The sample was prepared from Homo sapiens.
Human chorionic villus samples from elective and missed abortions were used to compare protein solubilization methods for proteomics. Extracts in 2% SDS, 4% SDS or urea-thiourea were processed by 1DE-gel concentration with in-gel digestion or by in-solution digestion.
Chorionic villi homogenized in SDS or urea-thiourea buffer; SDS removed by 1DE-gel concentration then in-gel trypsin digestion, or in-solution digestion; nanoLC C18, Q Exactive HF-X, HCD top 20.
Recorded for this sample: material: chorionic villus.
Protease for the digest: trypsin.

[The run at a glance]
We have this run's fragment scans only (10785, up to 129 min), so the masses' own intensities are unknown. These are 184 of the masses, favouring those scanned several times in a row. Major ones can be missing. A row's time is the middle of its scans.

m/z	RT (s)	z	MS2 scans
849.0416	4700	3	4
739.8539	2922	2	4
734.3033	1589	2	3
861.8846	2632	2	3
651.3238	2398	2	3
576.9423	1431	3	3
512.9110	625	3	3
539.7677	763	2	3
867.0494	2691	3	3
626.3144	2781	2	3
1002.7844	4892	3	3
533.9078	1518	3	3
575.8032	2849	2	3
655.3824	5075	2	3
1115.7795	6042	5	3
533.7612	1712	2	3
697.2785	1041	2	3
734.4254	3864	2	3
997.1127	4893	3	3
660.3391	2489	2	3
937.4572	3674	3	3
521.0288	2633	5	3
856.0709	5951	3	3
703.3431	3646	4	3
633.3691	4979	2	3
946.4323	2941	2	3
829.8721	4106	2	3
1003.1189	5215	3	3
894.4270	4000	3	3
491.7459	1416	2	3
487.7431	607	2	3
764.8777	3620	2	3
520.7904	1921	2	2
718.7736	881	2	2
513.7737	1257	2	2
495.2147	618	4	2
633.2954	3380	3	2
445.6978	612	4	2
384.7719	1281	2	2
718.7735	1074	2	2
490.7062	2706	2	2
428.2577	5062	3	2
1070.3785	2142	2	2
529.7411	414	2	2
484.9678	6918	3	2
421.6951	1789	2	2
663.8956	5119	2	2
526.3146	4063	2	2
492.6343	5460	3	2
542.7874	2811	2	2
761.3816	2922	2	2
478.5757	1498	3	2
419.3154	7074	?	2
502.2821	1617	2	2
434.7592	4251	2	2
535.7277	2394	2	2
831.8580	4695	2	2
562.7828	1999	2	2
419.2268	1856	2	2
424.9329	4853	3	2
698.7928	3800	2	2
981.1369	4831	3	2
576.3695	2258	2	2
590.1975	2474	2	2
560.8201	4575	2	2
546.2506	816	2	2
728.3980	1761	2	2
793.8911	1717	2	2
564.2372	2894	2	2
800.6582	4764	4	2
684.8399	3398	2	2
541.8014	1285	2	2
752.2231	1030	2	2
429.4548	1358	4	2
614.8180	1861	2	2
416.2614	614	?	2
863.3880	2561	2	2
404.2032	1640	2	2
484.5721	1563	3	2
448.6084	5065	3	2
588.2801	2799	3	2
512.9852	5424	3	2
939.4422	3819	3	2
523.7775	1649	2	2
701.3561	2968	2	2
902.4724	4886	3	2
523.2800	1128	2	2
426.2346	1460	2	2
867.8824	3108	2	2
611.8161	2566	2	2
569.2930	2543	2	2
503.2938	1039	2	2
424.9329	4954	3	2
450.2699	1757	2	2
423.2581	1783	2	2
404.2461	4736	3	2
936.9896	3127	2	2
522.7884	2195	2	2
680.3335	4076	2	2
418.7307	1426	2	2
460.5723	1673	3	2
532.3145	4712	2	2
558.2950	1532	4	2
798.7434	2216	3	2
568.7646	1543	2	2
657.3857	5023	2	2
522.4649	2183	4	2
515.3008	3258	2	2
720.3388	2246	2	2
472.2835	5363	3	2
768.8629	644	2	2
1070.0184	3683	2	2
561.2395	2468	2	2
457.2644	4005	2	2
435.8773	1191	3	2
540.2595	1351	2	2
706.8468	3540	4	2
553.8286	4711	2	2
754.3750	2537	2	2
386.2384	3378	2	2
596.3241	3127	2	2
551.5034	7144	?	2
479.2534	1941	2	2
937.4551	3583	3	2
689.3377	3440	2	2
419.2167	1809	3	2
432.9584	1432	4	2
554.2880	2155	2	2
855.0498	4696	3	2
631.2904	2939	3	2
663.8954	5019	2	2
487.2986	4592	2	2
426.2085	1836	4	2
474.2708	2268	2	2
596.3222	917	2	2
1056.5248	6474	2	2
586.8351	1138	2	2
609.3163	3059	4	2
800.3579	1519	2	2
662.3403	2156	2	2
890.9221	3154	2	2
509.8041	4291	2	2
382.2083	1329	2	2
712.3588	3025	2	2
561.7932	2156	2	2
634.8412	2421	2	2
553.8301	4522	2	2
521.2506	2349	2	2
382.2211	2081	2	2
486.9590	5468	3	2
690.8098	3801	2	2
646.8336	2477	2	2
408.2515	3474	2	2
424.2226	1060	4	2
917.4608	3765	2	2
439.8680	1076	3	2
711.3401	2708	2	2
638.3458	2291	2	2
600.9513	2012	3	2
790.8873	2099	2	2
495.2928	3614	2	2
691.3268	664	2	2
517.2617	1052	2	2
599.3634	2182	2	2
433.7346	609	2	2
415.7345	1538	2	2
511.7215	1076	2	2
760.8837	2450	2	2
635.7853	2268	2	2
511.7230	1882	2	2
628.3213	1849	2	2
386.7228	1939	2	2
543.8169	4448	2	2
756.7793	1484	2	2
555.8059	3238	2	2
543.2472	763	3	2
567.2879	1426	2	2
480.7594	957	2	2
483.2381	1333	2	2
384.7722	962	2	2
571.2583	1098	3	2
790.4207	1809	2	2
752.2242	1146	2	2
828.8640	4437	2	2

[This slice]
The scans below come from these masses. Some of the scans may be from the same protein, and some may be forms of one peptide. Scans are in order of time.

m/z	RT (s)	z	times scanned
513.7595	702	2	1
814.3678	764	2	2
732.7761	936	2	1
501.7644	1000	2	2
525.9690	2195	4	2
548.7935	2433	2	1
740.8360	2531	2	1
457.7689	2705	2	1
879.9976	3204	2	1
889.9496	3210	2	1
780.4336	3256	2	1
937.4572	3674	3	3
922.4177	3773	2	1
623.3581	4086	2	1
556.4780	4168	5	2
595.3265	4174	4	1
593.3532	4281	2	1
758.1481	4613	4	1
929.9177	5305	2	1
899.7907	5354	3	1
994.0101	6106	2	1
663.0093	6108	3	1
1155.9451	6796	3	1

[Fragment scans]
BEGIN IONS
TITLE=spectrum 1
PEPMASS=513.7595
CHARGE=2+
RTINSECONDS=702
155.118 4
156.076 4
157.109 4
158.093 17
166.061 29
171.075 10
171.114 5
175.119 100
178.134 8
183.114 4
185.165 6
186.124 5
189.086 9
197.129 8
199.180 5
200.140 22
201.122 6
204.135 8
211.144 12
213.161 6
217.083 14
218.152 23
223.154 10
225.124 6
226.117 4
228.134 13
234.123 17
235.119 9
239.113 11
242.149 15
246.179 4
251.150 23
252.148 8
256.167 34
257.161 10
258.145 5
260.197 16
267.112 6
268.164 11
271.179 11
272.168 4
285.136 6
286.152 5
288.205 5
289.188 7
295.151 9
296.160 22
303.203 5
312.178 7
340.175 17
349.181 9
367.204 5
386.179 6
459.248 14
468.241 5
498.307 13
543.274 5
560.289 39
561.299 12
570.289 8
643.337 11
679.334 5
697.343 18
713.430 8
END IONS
Leading candidate: TDIHTFHR
Assignment confidence: almost certain
Peaks accounted for: {"175.119": "y1", "312.178": "y2", "459.248": "y3", "560.289": "y4", "697.343": "y5", "349.181": "y5(2+)", "217.083": "b2", "157.109": "y1-18", "158.093": "y1-17", "295.151": "y2-17", "543.274": "y4-17", "679.334": "y5-18", "340.175": "y5-18(2+)", "189.086": "a2", "386.179": "internal HTF"}

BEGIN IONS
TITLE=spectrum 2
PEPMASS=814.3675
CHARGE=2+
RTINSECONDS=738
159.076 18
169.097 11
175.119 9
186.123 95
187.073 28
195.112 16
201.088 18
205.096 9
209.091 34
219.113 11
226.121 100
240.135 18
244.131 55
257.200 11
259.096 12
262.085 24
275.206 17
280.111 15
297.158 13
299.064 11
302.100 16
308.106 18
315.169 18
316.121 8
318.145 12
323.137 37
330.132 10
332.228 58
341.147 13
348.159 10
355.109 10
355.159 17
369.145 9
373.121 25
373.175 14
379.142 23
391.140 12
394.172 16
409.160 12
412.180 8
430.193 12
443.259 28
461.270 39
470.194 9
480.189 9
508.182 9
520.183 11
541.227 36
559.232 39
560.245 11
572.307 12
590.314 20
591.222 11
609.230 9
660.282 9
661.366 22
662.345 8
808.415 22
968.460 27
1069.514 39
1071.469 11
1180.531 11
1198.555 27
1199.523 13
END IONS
Leading candidate: ADDKETC[+57.0215]FAEEGKK
Assignment confidence: almost certain
Peaks accounted for: {"275.206": "y2", "332.228": "y3", "461.270": "y4", "590.314": "y5", "808.415": "y7", "968.460": "y8", "1069.514": "y9", "1198.555": "y10", "187.073": "b2", "302.100": "b3", "430.193": "b4", "559.232": "b5", "660.282": "b6", "257.200": "y2-18", "443.259": "y4-18", "572.307": "y5-18", "1180.531": "y10-18", "412.180": "b4-18", "541.227": "b5-18", "159.076": "a2", "297.158": "internal EGK-18", "315.169": "internal EGK", "355.159": "internal DKE-18", "373.175": "internal DKE", "379.142": "internal C[+57.0215]FA", "480.189": "internal TC[+57.0215]FA"}

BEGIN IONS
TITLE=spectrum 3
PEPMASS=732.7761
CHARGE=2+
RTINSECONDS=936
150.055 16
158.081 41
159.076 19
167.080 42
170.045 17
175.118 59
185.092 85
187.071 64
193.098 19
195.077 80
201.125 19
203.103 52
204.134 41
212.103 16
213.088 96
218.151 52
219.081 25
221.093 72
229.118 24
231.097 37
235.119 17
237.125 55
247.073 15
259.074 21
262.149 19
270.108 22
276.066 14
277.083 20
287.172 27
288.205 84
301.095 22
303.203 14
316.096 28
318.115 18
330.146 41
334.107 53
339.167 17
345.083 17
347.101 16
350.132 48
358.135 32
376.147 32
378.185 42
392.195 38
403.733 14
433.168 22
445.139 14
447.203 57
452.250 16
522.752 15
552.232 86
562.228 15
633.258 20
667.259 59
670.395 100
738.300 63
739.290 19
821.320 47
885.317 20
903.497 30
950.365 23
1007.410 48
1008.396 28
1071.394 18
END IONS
Leading candidate: ETYGEM[+15.9949]ADC[+71.0371]C[+57.0215]AK
Assignment confidence: highly likely
Peaks accounted for: {"218.151": "y2", "378.185": "y3", "552.232": "y4", "667.259": "y5", "738.300": "y6", "885.317": "y7", "1071.394": "y9", "231.097": "b2", "201.125": "y2-17", "213.088": "b2-18", "376.147": "b3-18", "433.168": "b4-18", "562.228": "b5-18", "203.103": "a2", "316.096": "internal GEM[+15.9949]-18", "334.107": "internal GEM[+15.9949]"}

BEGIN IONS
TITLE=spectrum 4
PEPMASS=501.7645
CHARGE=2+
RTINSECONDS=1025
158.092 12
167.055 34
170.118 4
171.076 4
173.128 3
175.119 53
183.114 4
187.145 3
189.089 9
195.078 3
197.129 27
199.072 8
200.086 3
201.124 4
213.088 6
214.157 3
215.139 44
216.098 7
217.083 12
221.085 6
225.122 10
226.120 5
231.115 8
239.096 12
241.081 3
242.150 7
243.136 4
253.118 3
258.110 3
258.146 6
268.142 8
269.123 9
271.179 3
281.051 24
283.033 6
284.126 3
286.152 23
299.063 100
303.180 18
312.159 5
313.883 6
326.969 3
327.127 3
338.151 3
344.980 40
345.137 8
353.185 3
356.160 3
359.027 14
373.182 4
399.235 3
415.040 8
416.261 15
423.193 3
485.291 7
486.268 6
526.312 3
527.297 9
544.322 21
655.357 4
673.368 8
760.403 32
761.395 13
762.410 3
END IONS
Leading candidate: ELSEQIQR
Assignment confidence: almost certain
Peaks accounted for: {"175.119": "y1", "303.180": "y2", "416.261": "y3", "544.322": "y4", "673.368": "y5", "760.403": "y6", "243.136": "b2", "158.092": "y1-17", "286.152": "y2-17", "399.235": "y3-17", "526.312": "y4-18", "527.297": "y4-17", "655.357": "y5-18", "225.122": "b2-18", "312.159": "b3-18", "215.139": "a2"}

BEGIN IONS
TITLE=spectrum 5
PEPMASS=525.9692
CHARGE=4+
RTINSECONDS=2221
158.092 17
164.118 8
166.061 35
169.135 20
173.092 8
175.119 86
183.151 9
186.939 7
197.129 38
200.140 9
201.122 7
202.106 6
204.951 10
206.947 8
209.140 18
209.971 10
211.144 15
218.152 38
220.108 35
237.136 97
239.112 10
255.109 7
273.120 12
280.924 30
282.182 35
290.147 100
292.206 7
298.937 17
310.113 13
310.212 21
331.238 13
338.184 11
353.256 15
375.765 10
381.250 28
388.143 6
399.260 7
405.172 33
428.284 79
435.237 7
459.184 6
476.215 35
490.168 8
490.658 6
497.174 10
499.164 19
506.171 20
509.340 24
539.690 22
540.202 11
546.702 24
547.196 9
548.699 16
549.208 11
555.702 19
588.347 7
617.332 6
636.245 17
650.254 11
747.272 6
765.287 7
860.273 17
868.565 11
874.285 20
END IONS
Leading candidate: unidentified

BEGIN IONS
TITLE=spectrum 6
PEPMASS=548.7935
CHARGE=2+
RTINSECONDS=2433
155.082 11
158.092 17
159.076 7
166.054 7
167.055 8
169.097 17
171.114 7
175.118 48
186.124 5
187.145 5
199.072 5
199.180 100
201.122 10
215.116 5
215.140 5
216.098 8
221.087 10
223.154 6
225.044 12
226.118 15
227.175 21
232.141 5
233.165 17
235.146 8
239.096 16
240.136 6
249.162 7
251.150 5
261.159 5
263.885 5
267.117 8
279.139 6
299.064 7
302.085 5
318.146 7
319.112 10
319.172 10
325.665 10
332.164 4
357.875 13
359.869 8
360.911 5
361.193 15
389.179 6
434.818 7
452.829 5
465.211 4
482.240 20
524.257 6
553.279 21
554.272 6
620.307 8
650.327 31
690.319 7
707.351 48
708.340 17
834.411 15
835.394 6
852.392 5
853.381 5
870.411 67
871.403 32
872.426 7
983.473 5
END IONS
Leading candidate: IIYGPAYSGR
Assignment confidence: almost certain
Peaks accounted for: {"175.118": "y1", "232.141": "y2", "319.172": "y3", "482.240": "y4", "553.279": "y5", "650.327": "y6", "325.665": "y6(2+)", "707.351": "y7", "870.411": "y8", "227.175": "b2", "158.092": "y1-17", "215.116": "y2-17", "465.211": "y4-17", "690.319": "y7-17", "852.392": "y8-18", "853.381": "y8-17", "199.180": "a2", "155.082": "internal GP", "169.097": "internal PA", "226.118": "internal GPA", "318.146": "internal YGP", "389.179": "internal YGPA"}

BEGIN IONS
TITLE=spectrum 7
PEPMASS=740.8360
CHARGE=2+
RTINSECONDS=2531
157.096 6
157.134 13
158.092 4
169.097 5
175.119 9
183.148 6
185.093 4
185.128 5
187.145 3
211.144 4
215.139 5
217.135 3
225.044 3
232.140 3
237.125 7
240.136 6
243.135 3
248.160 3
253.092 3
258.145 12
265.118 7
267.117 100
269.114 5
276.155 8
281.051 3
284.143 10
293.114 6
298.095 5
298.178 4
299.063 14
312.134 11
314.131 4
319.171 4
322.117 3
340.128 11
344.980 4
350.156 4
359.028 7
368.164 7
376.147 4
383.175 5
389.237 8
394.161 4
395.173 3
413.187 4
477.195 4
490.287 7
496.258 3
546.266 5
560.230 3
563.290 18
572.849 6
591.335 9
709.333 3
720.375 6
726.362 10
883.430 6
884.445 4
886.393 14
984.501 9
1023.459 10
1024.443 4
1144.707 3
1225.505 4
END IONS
Leading candidate: GVVSDHC[+57.0215]YPFSGR
Assignment confidence: almost certain
Peaks accounted for: {"175.119": "y1", "232.140": "y2", "319.171": "y3", "563.290": "y5", "726.362": "y6", "886.393": "y7", "1023.459": "y8", "1225.505": "y10", "157.096": "b2", "158.092": "y1-17", "546.266": "y5-17", "709.333": "y6-17"}

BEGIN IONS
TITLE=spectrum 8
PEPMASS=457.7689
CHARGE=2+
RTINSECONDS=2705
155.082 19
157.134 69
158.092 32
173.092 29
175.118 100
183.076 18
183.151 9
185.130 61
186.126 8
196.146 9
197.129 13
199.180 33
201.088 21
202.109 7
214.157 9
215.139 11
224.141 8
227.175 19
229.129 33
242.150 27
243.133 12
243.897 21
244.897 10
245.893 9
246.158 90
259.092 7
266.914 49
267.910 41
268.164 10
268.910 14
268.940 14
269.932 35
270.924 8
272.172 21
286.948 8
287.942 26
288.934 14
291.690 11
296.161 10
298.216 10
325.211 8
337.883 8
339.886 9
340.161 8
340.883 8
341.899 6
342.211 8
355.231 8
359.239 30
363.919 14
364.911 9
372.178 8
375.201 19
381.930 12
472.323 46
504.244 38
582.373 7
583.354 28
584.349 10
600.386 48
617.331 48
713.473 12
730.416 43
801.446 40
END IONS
Leading candidate: IALLEEAR
Assignment confidence: almost certain
Peaks accounted for: {"175.118": "y1", "246.158": "y2", "375.201": "y3", "504.244": "y4", "617.331": "y5", "730.416": "y6", "801.446": "y7", "185.130": "b2", "298.216": "b3", "158.092": "y1-17", "229.129": "y2-17", "157.134": "a2", "173.092": "internal EA-28", "183.076": "internal EA-18", "199.180": "internal LL-28", "201.088": "internal EA", "215.139": "internal LE-28", "227.175": "internal LL", "243.133": "internal LE", "259.092": "internal EE", "372.178": "internal LEE"}

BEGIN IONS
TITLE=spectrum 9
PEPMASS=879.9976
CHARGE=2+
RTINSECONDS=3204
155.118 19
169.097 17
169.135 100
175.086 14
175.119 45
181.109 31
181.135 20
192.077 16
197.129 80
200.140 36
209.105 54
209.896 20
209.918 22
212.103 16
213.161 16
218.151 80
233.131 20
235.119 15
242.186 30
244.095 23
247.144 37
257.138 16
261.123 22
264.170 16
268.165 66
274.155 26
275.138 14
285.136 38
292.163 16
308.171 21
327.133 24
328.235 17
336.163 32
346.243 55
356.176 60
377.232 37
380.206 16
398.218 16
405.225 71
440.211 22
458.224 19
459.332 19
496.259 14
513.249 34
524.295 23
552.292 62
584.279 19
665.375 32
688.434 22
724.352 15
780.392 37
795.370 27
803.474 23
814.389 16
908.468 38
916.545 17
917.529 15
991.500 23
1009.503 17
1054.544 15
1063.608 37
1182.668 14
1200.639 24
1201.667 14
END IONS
Leading candidate: KYPVAHFIDQTLKAK
Assignment confidence: almost certain
Peaks accounted for: {"218.151": "y2", "346.243": "y3", "459.332": "y4", "688.434": "y6", "803.474": "y7", "916.545": "y8", "1063.608": "y9", "292.163": "b2", "200.140": "y2-18", "328.235": "y3-18", "1182.668": "y10-18", "274.155": "b2-18", "275.138": "b2-17", "1054.544": "b9-17", "264.170": "a2"}

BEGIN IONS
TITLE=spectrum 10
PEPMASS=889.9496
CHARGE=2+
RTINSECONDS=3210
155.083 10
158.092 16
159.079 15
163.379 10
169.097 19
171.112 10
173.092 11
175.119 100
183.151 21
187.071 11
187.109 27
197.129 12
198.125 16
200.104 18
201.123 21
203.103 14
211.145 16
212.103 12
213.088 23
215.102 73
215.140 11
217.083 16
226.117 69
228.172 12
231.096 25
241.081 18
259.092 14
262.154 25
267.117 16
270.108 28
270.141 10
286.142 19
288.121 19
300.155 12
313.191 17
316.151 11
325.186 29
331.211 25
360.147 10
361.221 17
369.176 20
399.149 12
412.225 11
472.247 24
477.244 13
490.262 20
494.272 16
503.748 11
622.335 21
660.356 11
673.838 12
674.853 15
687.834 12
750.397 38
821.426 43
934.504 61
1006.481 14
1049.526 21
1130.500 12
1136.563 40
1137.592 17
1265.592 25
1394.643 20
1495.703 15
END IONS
Leading candidate: unknown
Part of the spectrum fits: VDATEESDLAQQYGVR, charge 2, m/z 890.92; its peaks: y1 175.119, b2 215.102, b3 286.142, y3 331.211, y4 494.272, y5 622.335, y7 821.426, y10 1136.563, y13 1495.703

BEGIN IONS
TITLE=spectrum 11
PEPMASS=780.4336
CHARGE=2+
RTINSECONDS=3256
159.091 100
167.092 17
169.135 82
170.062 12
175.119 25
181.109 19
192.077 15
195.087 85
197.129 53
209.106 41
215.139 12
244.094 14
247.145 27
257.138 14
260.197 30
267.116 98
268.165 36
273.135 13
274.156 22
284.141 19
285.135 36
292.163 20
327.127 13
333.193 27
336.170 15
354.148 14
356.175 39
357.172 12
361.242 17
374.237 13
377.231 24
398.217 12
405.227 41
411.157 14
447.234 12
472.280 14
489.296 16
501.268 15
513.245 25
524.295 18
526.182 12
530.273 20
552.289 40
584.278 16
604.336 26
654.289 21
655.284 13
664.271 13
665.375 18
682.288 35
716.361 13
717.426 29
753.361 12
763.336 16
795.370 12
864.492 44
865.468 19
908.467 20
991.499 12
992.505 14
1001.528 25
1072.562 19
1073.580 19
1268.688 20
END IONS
Relative to scan 9, the neutral mass is about 199.13 Da lighter. Shared peaks include that scan's b2. Shifted by that mass: that scan's y4 to 260.197 (y2 here), y6 to 489.296 (y4 here), y7 to 604.336 (y5 here), y8 to 717.426 (y6 here), y9 to 864.492 (y7 here).
Leading candidate: KYPVAHFIDQTLK
Assignment confidence: almost certain
Peaks accounted for: {"260.197": "y2", "361.242": "y3", "489.296": "y4", "604.336": "y5", "717.426": "y6", "864.492": "y7", "1001.528": "y8", "501.268": "y8(2+)", "1072.562": "y9", "1268.688": "y11", "292.163": "b2", "472.280": "y4-17", "274.156": "b2-18"}

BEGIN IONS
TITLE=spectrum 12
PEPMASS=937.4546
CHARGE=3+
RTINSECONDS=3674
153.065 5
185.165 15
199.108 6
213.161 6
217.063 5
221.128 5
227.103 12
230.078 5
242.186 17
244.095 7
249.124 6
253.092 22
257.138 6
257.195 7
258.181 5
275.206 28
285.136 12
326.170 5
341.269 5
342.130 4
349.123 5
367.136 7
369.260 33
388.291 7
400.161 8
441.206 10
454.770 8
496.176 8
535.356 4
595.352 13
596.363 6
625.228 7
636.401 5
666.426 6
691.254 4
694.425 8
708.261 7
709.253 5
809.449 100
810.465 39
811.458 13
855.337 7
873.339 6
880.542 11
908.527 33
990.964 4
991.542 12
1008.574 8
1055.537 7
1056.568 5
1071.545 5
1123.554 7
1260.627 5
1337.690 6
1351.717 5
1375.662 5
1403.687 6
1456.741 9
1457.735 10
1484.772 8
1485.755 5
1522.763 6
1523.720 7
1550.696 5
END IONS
Leading candidate: LVRPEVDVM[+31.9898]C[+57.0215]TAFHDNEETFLKK
Assignment confidence: highly likely
Peaks accounted for: {"275.206": "y2", "388.291": "y3", "535.356": "y4", "636.401": "y5", "1123.554": "y9", "1260.627": "y10", "213.161": "b2", "369.260": "b3", "595.352": "b5", "694.425": "b6", "809.449": "b7", "908.527": "b8", "454.770": "b8(2+)", "1071.545": "b9", "1403.687": "b12", "257.195": "y2-18", "258.181": "y2-17", "185.165": "a2", "341.269": "a3", "666.426": "a6", "1375.662": "a12", "199.108": "internal PE-28", "221.128": "internal TF-28", "227.103": "internal PE", "230.078": "internal DN", "242.186": "internal LK", "244.095": "internal NE", "249.124": "internal TF", "253.092": "internal HD", "257.138": "internal FH-28", "285.136": "internal FH", "326.170": "internal PEV", "367.136": "internal HDN", "400.161": "internal FHD", "496.176": "internal HDNE"}

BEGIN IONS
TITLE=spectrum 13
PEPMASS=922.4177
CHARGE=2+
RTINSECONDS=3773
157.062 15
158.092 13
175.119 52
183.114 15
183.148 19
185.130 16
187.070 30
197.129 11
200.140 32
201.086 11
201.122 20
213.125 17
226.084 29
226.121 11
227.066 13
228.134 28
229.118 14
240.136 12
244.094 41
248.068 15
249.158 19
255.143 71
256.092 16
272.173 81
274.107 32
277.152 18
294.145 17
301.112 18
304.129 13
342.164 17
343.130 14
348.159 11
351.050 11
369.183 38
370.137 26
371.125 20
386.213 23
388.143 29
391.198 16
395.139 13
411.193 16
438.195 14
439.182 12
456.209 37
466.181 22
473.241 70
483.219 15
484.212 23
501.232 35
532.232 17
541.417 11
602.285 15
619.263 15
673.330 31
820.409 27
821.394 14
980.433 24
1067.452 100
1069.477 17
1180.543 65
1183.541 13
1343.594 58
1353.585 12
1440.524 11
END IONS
Leading candidate: SGENLYLSC[+57.0215]FAESNPR
Assignment confidence: almost certain
Peaks accounted for: {"175.119": "y1", "272.173": "y2", "386.213": "y3", "473.241": "y4", "602.285": "y5", "673.330": "y6", "820.409": "y7", "980.433": "y8", "1067.452": "y9", "1180.543": "y10", "1343.594": "y11", "274.107": "b3", "388.143": "b4", "501.232": "b5", "158.092": "y1-17", "255.143": "y2-17", "369.183": "y3-17", "256.092": "b3-18", "370.137": "b4-18", "371.125": "b4-17", "483.219": "b5-18", "484.212": "b5-17", "1353.585": "b12-18", "183.114": "internal LS-18", "187.070": "internal GE", "200.140": "internal NL-28", "201.086": "internal AE", "201.122": "internal LS", "226.084": "internal EN-18", "228.134": "internal NL", "244.094": "internal EN", "248.068": "internal SC[+57.0215]", "301.112": "internal GEN", "391.198": "internal NLY", "395.139": "internal SC[+57.0215]F"}

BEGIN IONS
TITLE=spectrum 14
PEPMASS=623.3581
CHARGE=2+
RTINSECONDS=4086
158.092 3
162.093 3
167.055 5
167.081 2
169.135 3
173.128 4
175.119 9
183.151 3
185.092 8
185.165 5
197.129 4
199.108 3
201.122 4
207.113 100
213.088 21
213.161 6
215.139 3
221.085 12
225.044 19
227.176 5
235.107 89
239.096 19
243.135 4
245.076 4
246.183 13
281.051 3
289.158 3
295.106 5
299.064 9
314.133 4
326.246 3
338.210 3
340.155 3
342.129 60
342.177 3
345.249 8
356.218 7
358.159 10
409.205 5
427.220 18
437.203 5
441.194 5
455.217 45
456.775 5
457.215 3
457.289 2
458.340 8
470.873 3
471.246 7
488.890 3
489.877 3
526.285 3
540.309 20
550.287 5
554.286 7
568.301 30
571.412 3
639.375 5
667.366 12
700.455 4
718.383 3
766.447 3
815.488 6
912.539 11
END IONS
Leading candidate: YAVPDEILVVK
Assignment confidence: almost certain
Peaks accounted for: {"246.183": "y2", "345.249": "y3", "458.340": "y4", "571.412": "y5", "700.455": "y6", "815.488": "y7", "912.539": "y8", "456.775": "y8(2+)", "235.107": "b2", "207.113": "a2", "326.246": "internal ILV", "342.129": "internal PDE", "356.218": "internal EIL", "358.159": "internal DEI", "441.194": "internal VPDE", "455.217": "internal PDEI", "471.246": "internal DEIL", "568.301": "internal PDEIL", "667.366": "internal PDEILV"}

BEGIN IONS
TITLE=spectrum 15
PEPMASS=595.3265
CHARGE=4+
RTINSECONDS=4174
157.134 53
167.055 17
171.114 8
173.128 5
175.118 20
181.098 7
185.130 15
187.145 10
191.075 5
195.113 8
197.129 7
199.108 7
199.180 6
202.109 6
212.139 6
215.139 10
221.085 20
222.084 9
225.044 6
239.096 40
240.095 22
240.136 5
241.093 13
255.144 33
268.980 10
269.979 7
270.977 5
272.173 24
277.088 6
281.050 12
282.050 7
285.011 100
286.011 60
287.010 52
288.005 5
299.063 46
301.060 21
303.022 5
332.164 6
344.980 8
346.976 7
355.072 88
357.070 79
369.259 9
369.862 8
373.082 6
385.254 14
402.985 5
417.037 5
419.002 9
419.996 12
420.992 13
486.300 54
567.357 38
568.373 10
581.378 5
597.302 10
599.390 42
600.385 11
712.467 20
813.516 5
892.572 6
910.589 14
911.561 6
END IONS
Leading candidate: AIM[+15.9949]EKLEM[+15.9949]SKFQPTLLTLPR
Assignment confidence: almost certain
Peaks accounted for: {"175.118": "y1", "272.173": "y2", "385.254": "y3", "486.300": "y4", "599.390": "y5", "712.467": "y6", "813.516": "y7", "910.589": "y8", "185.130": "b2", "332.164": "b3", "597.302": "b10(2+)", "255.144": "y2-17", "581.378": "y5-18", "892.572": "y8-18", "157.134": "a2"}

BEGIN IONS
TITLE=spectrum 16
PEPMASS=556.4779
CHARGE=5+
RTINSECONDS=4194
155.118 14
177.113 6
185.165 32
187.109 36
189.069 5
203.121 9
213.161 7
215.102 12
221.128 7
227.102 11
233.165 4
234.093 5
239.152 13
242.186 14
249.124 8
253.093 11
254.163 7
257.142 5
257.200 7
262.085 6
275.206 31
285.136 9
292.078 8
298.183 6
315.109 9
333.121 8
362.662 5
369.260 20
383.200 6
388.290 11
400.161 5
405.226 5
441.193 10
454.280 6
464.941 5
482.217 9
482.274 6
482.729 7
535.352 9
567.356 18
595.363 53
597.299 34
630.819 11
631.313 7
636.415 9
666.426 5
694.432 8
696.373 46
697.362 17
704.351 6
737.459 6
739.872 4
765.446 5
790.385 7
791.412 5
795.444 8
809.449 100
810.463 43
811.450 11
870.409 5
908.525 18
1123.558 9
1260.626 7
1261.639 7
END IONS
Compared with scan 12, this peptide measures about 31.99 Da lighter. Recurring here: scan 12's b7, b8, y2, y3, y4, y5, y9 and y10.
Leading candidate: LVRPEVDVMC[+57.0215]TAFHDNEETFLKK
Assignment confidence: almost certain
Peaks accounted for: {"275.206": "y2", "388.290": "y3", "535.352": "y4", "636.415": "y5", "765.446": "y6", "1123.558": "y9", "1260.626": "y10", "630.819": "y10(2+)", "704.351": "y11(2+)", "739.872": "y12(2+)", "790.385": "y13(2+)", "870.409": "y14(2+)", "213.161": "b2", "369.260": "b3", "595.363": "b5", "298.183": "b5(2+)", "694.432": "b6", "809.449": "b7", "405.226": "b7(2+)", "908.525": "b8", "257.200": "y2-18", "185.165": "a2", "187.109": "internal VD-28", "215.102": "internal VD", "221.128": "internal TF-28", "227.102": "internal PE", "234.093": "internal C[+57.0215]T-28", "242.186": "internal LK", "249.124": "internal TF", "253.093": "internal HD", "254.163": "internal RP", "257.142": "internal FH-28", "262.085": "internal C[+57.0215]T", "285.136": "internal FH", "292.078": "internal MC[+57.0215]", "333.121": "internal C[+57.0215]TA", "400.161": "internal FHD", "482.274": "internal VRPE", "1261.639": "y10 M+1"}

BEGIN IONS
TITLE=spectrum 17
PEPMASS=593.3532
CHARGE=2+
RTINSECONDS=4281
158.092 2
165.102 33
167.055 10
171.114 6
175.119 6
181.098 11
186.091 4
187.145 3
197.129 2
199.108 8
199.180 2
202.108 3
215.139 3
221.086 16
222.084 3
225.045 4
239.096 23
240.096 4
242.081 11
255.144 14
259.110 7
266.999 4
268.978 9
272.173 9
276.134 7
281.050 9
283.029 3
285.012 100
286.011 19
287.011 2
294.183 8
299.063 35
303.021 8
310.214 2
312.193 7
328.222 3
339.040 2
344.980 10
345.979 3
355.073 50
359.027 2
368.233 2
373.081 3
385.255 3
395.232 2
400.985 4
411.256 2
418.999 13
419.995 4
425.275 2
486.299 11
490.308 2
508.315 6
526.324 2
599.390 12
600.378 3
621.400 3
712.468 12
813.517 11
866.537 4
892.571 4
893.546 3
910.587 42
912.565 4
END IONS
Against scan 15, this peptide measures about 1192.59 Da lighter. The peaks in common include that scan's y1, y2, y3, y4, y5, y6, y7 and y8.
Leading candidate: FQPTLLTLPR
Assignment confidence: almost certain
Peaks accounted for: {"175.119": "y1", "272.173": "y2", "385.255": "y3", "486.299": "y4", "599.390": "y5", "712.468": "y6", "813.517": "y7", "910.587": "y8", "276.134": "b2", "158.092": "y1-17", "255.144": "y2-17", "368.233": "y3-17", "892.571": "y8-18", "893.546": "y8-17", "259.110": "b2-17", "294.183": "internal PTL-18", "310.214": "internal TLL-18", "312.193": "internal PTL", "328.222": "internal TLL", "425.275": "internal PTLL", "526.324": "internal PTLLT"}

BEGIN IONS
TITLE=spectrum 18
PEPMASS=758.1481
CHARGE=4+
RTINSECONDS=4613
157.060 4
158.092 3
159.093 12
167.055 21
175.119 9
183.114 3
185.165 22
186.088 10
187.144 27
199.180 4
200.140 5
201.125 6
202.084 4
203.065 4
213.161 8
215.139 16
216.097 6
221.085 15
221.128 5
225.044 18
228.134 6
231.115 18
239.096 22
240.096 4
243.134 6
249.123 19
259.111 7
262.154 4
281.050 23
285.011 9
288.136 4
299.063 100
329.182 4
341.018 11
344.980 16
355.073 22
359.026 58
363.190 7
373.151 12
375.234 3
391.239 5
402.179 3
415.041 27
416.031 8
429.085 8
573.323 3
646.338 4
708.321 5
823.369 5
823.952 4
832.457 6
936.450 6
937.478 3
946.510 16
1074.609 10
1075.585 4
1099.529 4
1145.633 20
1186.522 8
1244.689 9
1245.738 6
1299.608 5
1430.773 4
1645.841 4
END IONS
Leading candidate: VLSNNSDAN[+0.9840]LELINTWVAKNTNNKISR
Assignment confidence: less likely
Lower-ranked matches: VLSNN[+0.9840]SDANLELINTWVAKNTNNKISR (less likely); VLSN[+0.9840]NSDANLELINTWVAKNTNNKISR (less likely); VLSNNSDANLELIN[+0.9840]TWVAKNTNNKISR (less likely)
Fragments explained for the leading candidate: {"175.119": "y1", "262.154": "y2", "375.234": "y3", "832.457": "y7", "946.510": "y8", "1074.609": "y9", "1145.633": "y10", "573.323": "y10(2+)", "1244.689": "y11", "1430.773": "y12", "213.161": "b2", "158.092": "y1-17", "185.165": "a2", "159.093": "Imm-W"}

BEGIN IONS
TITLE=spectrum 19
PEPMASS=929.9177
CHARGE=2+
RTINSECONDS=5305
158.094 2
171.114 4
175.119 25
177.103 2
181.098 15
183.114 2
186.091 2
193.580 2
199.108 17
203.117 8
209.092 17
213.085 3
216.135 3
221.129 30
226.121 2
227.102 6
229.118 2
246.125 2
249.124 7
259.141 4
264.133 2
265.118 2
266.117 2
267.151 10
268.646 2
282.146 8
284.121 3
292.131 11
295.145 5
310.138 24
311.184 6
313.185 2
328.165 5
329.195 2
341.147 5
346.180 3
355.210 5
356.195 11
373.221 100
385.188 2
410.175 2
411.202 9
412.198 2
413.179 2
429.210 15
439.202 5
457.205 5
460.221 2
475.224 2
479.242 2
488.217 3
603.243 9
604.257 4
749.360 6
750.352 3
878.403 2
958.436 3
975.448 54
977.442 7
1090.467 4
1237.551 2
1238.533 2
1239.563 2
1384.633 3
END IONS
Leading candidate: EPTFFFDPENFDPTR
Assignment confidence: almost certain
Peaks accounted for: {"175.119": "y1", "373.221": "y3", "749.360": "y6", "878.403": "y7", "975.448": "y8", "1090.467": "y9", "1237.551": "y10", "1384.633": "y11", "227.102": "b2", "475.224": "b4", "158.094": "y1-17", "259.141": "y2-17", "355.210": "y3-18", "356.195": "y3-17", "958.436": "y8-17", "209.092": "b2-18", "310.138": "b3-18", "457.205": "b4-18", "199.108": "a2", "221.129": "internal TF-28", "249.124": "internal TF", "267.151": "internal FF-28", "295.145": "internal FF", "341.147": "internal PEN", "410.175": "internal FFD", "488.217": "internal PENF", "603.243": "internal PENFD"}

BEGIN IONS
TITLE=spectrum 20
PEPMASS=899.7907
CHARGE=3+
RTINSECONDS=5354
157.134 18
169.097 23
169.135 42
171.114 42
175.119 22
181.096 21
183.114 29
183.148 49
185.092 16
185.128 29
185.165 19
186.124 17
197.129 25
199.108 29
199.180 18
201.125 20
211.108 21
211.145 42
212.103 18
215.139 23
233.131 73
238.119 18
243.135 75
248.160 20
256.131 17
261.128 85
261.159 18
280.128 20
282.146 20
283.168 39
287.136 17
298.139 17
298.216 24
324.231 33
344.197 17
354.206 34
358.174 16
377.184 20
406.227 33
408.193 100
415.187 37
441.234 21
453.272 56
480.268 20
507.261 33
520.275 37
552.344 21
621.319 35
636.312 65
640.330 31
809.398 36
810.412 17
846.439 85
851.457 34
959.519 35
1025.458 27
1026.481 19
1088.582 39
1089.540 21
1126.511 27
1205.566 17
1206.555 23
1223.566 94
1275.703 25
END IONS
Leading candidate: M[+15.9949]LFVEPILEVSSLPTTN[+0.9840]STTNSATK
Assignment confidence: almost certain
Peaks accounted for: {"248.160": "y2", "406.227": "y4", "520.275": "y5", "621.319": "y6", "809.398": "y8", "1025.458": "y10", "1126.511": "y11", "1223.566": "y12", "261.128": "b2", "408.193": "b3", "507.261": "b4", "636.312": "b5", "846.439": "b7", "959.519": "b8", "1088.582": "b9", "1205.566": "y12-18", "1206.555": "y12-17", "197.129": "b2-64", "344.197": "b3-64", "233.131": "a2", "171.114": "internal PT-28", "181.096": "internal PT-18", "183.148": "internal PI-28", "199.108": "internal PT", "211.145": "internal PI", "215.139": "internal LE-28", "243.135": "internal LE", "261.159": "internal LF", "453.272": "internal EPIL"}

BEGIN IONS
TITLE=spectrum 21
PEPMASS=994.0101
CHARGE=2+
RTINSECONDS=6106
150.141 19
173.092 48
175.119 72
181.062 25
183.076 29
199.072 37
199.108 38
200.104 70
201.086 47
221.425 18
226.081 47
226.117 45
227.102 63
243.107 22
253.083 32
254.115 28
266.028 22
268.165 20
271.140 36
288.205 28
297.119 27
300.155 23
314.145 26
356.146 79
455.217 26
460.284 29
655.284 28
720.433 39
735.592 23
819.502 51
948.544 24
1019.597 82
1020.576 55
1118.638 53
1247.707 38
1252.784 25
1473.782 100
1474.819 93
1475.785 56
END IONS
Leading candidate: EAAQNPEEVAEVFLTALR
Assignment confidence: almost certain
Peaks accounted for: {"175.119": "y1", "288.205": "y2", "460.284": "y4", "720.433": "y6", "819.502": "y7", "948.544": "y8", "1118.638": "y10", "1247.707": "y11", "1473.782": "y13", "201.086": "b2", "183.076": "b2-18", "254.115": "b3-18", "173.092": "a2", "199.108": "internal PE-28", "227.102": "internal PE", "243.107": "internal QN", "271.140": "internal AAQ", "300.155": "internal EVA", "314.145": "internal AQN", "356.146": "internal PEE", "655.284": "internal PEEVAE"}

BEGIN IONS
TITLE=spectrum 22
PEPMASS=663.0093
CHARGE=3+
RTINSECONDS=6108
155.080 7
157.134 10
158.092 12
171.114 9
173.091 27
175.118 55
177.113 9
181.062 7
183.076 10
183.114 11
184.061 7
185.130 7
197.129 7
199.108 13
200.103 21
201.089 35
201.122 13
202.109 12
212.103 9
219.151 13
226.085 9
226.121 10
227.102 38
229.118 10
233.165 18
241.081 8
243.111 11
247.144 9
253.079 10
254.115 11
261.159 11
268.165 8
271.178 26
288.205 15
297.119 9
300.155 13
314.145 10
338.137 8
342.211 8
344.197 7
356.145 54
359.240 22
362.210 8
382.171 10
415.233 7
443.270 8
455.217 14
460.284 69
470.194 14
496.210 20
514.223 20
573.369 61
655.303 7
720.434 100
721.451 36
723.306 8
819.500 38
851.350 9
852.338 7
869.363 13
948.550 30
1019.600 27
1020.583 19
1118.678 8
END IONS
The same neutral mass as scan 21, at another charge and at about the same time. Shared peaks include that scan's b2, y1, y2, y4, y6, y7 and y8.
Leading candidate: EAAQNPEEVAEVFLTALR
Assignment confidence: almost certain
Peaks accounted for: {"175.118": "y1", "288.205": "y2", "359.240": "y3", "460.284": "y4", "573.369": "y5", "720.434": "y6", "819.500": "y7", "948.550": "y8", "1019.600": "y9", "1118.678": "y10", "201.089": "b2", "514.223": "b5", "869.363": "b8", "158.092": "y1-17", "271.178": "y2-17", "342.211": "y3-17", "183.076": "b2-18", "254.115": "b3-18", "382.171": "b4-18", "496.210": "b5-18", "723.306": "b7-17", "851.350": "b8-18", "852.338": "b8-17", "173.091": "a2", "157.134": "internal AL-28", "171.114": "internal VA", "185.130": "internal AL", "199.108": "internal PE-28", "200.103": "internal AQ", "201.122": "internal EV-28", "212.103": "internal NP", "219.151": "internal VF-28", "227.102": "internal PE", "229.118": "internal EV", "233.165": "internal FL-28", "247.144": "internal VF", "261.159": "internal FL", "300.155": "internal EVA", "314.145": "internal AQN", "338.137": "internal PEE-18", "344.197": "internal FLT-18", "356.145": "internal PEE", "362.210": "internal FLT"}

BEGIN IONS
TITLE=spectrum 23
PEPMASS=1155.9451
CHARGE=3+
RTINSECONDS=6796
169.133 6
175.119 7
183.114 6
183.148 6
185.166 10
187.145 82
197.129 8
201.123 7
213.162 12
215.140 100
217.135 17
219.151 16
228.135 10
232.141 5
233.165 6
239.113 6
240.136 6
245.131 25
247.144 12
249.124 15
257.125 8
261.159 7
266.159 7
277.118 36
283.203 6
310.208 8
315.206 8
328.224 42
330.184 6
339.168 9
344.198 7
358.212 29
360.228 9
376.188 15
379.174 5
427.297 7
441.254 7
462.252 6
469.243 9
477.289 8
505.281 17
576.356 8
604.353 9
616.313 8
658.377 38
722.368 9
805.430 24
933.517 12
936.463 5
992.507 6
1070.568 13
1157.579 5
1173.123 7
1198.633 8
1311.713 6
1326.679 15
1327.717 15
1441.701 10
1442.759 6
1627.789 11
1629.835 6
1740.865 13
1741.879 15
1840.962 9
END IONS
Leading candidate: TLLVFEVQQPFLFVLWDQQHKFPVFM[+15.9949]GR
Assignment confidence: highly likely
Peaks accounted for: {"175.119": "y1", "232.141": "y2", "379.174": "y3", "722.368": "y6", "215.140": "b2", "328.224": "b3", "427.297": "b4", "197.129": "b2-18", "310.208": "b3-18", "187.145": "a2", "344.198": "internal FPV", "358.212": "internal PFL", "360.228": "internal LVF", "376.188": "internal VFE", "505.281": "internal PFLF", "604.353": "internal PFLFV"}

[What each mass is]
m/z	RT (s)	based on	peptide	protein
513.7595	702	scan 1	TDIHTFHR	HSD17B1
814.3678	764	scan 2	ADDKETC[+57.0215]FAEEGKK	ALB
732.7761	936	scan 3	ETYGEM[+15.9949]ADC[+71.0371]C[+57.0215]AK	ALB
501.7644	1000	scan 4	ELSEQIQR	EZR
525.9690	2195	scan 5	unlabelled	-
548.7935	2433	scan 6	IIYGPAYSGR	PSG9 (or a close relative)
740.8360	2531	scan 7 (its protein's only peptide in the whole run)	GVVSDHC[+57.0215]YPFSGR	TINAGL1 (rests on one peptide)
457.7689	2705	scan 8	IALLEEAR	EZR (or a close relative)
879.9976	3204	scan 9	KYPVAHFIDQTLKAK	SERPING1
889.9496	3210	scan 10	unlabelled	-
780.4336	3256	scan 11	KYPVAHFIDQTLK	SERPING1
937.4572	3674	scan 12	LVRPEVDVM[+31.9898]C[+57.0215]TAFHDNEETFLKK	ALB
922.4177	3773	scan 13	SGENLYLSC[+57.0215]FAESNPR	PSG4
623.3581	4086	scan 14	YAVPDEILVVK	ACSS1
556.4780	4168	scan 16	LVRPEVDVMC[+57.0215]TAFHDNEETFLKK	ALB
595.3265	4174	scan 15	AIM[+15.9949]EKLEM[+15.9949]SKFQPTLLTLPR	SERPING1
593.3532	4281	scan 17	FQPTLLTLPR	SERPING1
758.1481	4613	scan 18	VLSNNSDAN[+0.9840]LELINTWVAKNTNNKISR (uncertain)	SERPING1
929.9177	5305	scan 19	EPTFFFDPENFDPTR	CYP11A1
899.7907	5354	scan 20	M[+15.9949]LFVEPILEVSSLPTTN[+0.9840]STTNSATK	SERPING1
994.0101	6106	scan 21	EAAQNPEEVAEVFLTALR	HSD17B1
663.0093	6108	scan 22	EAAQNPEEVAEVFLTALR	HSD17B1
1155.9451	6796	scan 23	TLLVFEVQQPFLFVLWDQQHKFPVFM[+15.9949]GR	SERPING1

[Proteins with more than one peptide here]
- Scans 1, 21 and 22: 2 peptides of 17-beta-hydroxysteroid dehydrogenase type 1 (HSD17B1, P14061). These scans cover residues 208-215 and 229-246 of its 328 residues.
- Scans 2, 3, 12 and 16: 3 peptides of Albumin (ALB, P02768). These scans cover residues 106-117, 139-161 and 585-598 of its 609 residues.
- Scans 4 and 8: 2 peptides of Ezrin (EZR, P15311). These scans cover residues 364-371 and 428-435 of its 586 residues. 1 of the peptides could also come from a close relative.
- Scans 9, 11, 15, 17, 18, 20 and 23: 7 peptides of Plasma protease C1 inhibitor (SERPING1, P05155). These scans cover residues 53-77, 250-276, 329-343, 381-400 and 467-494 of its 500 residues.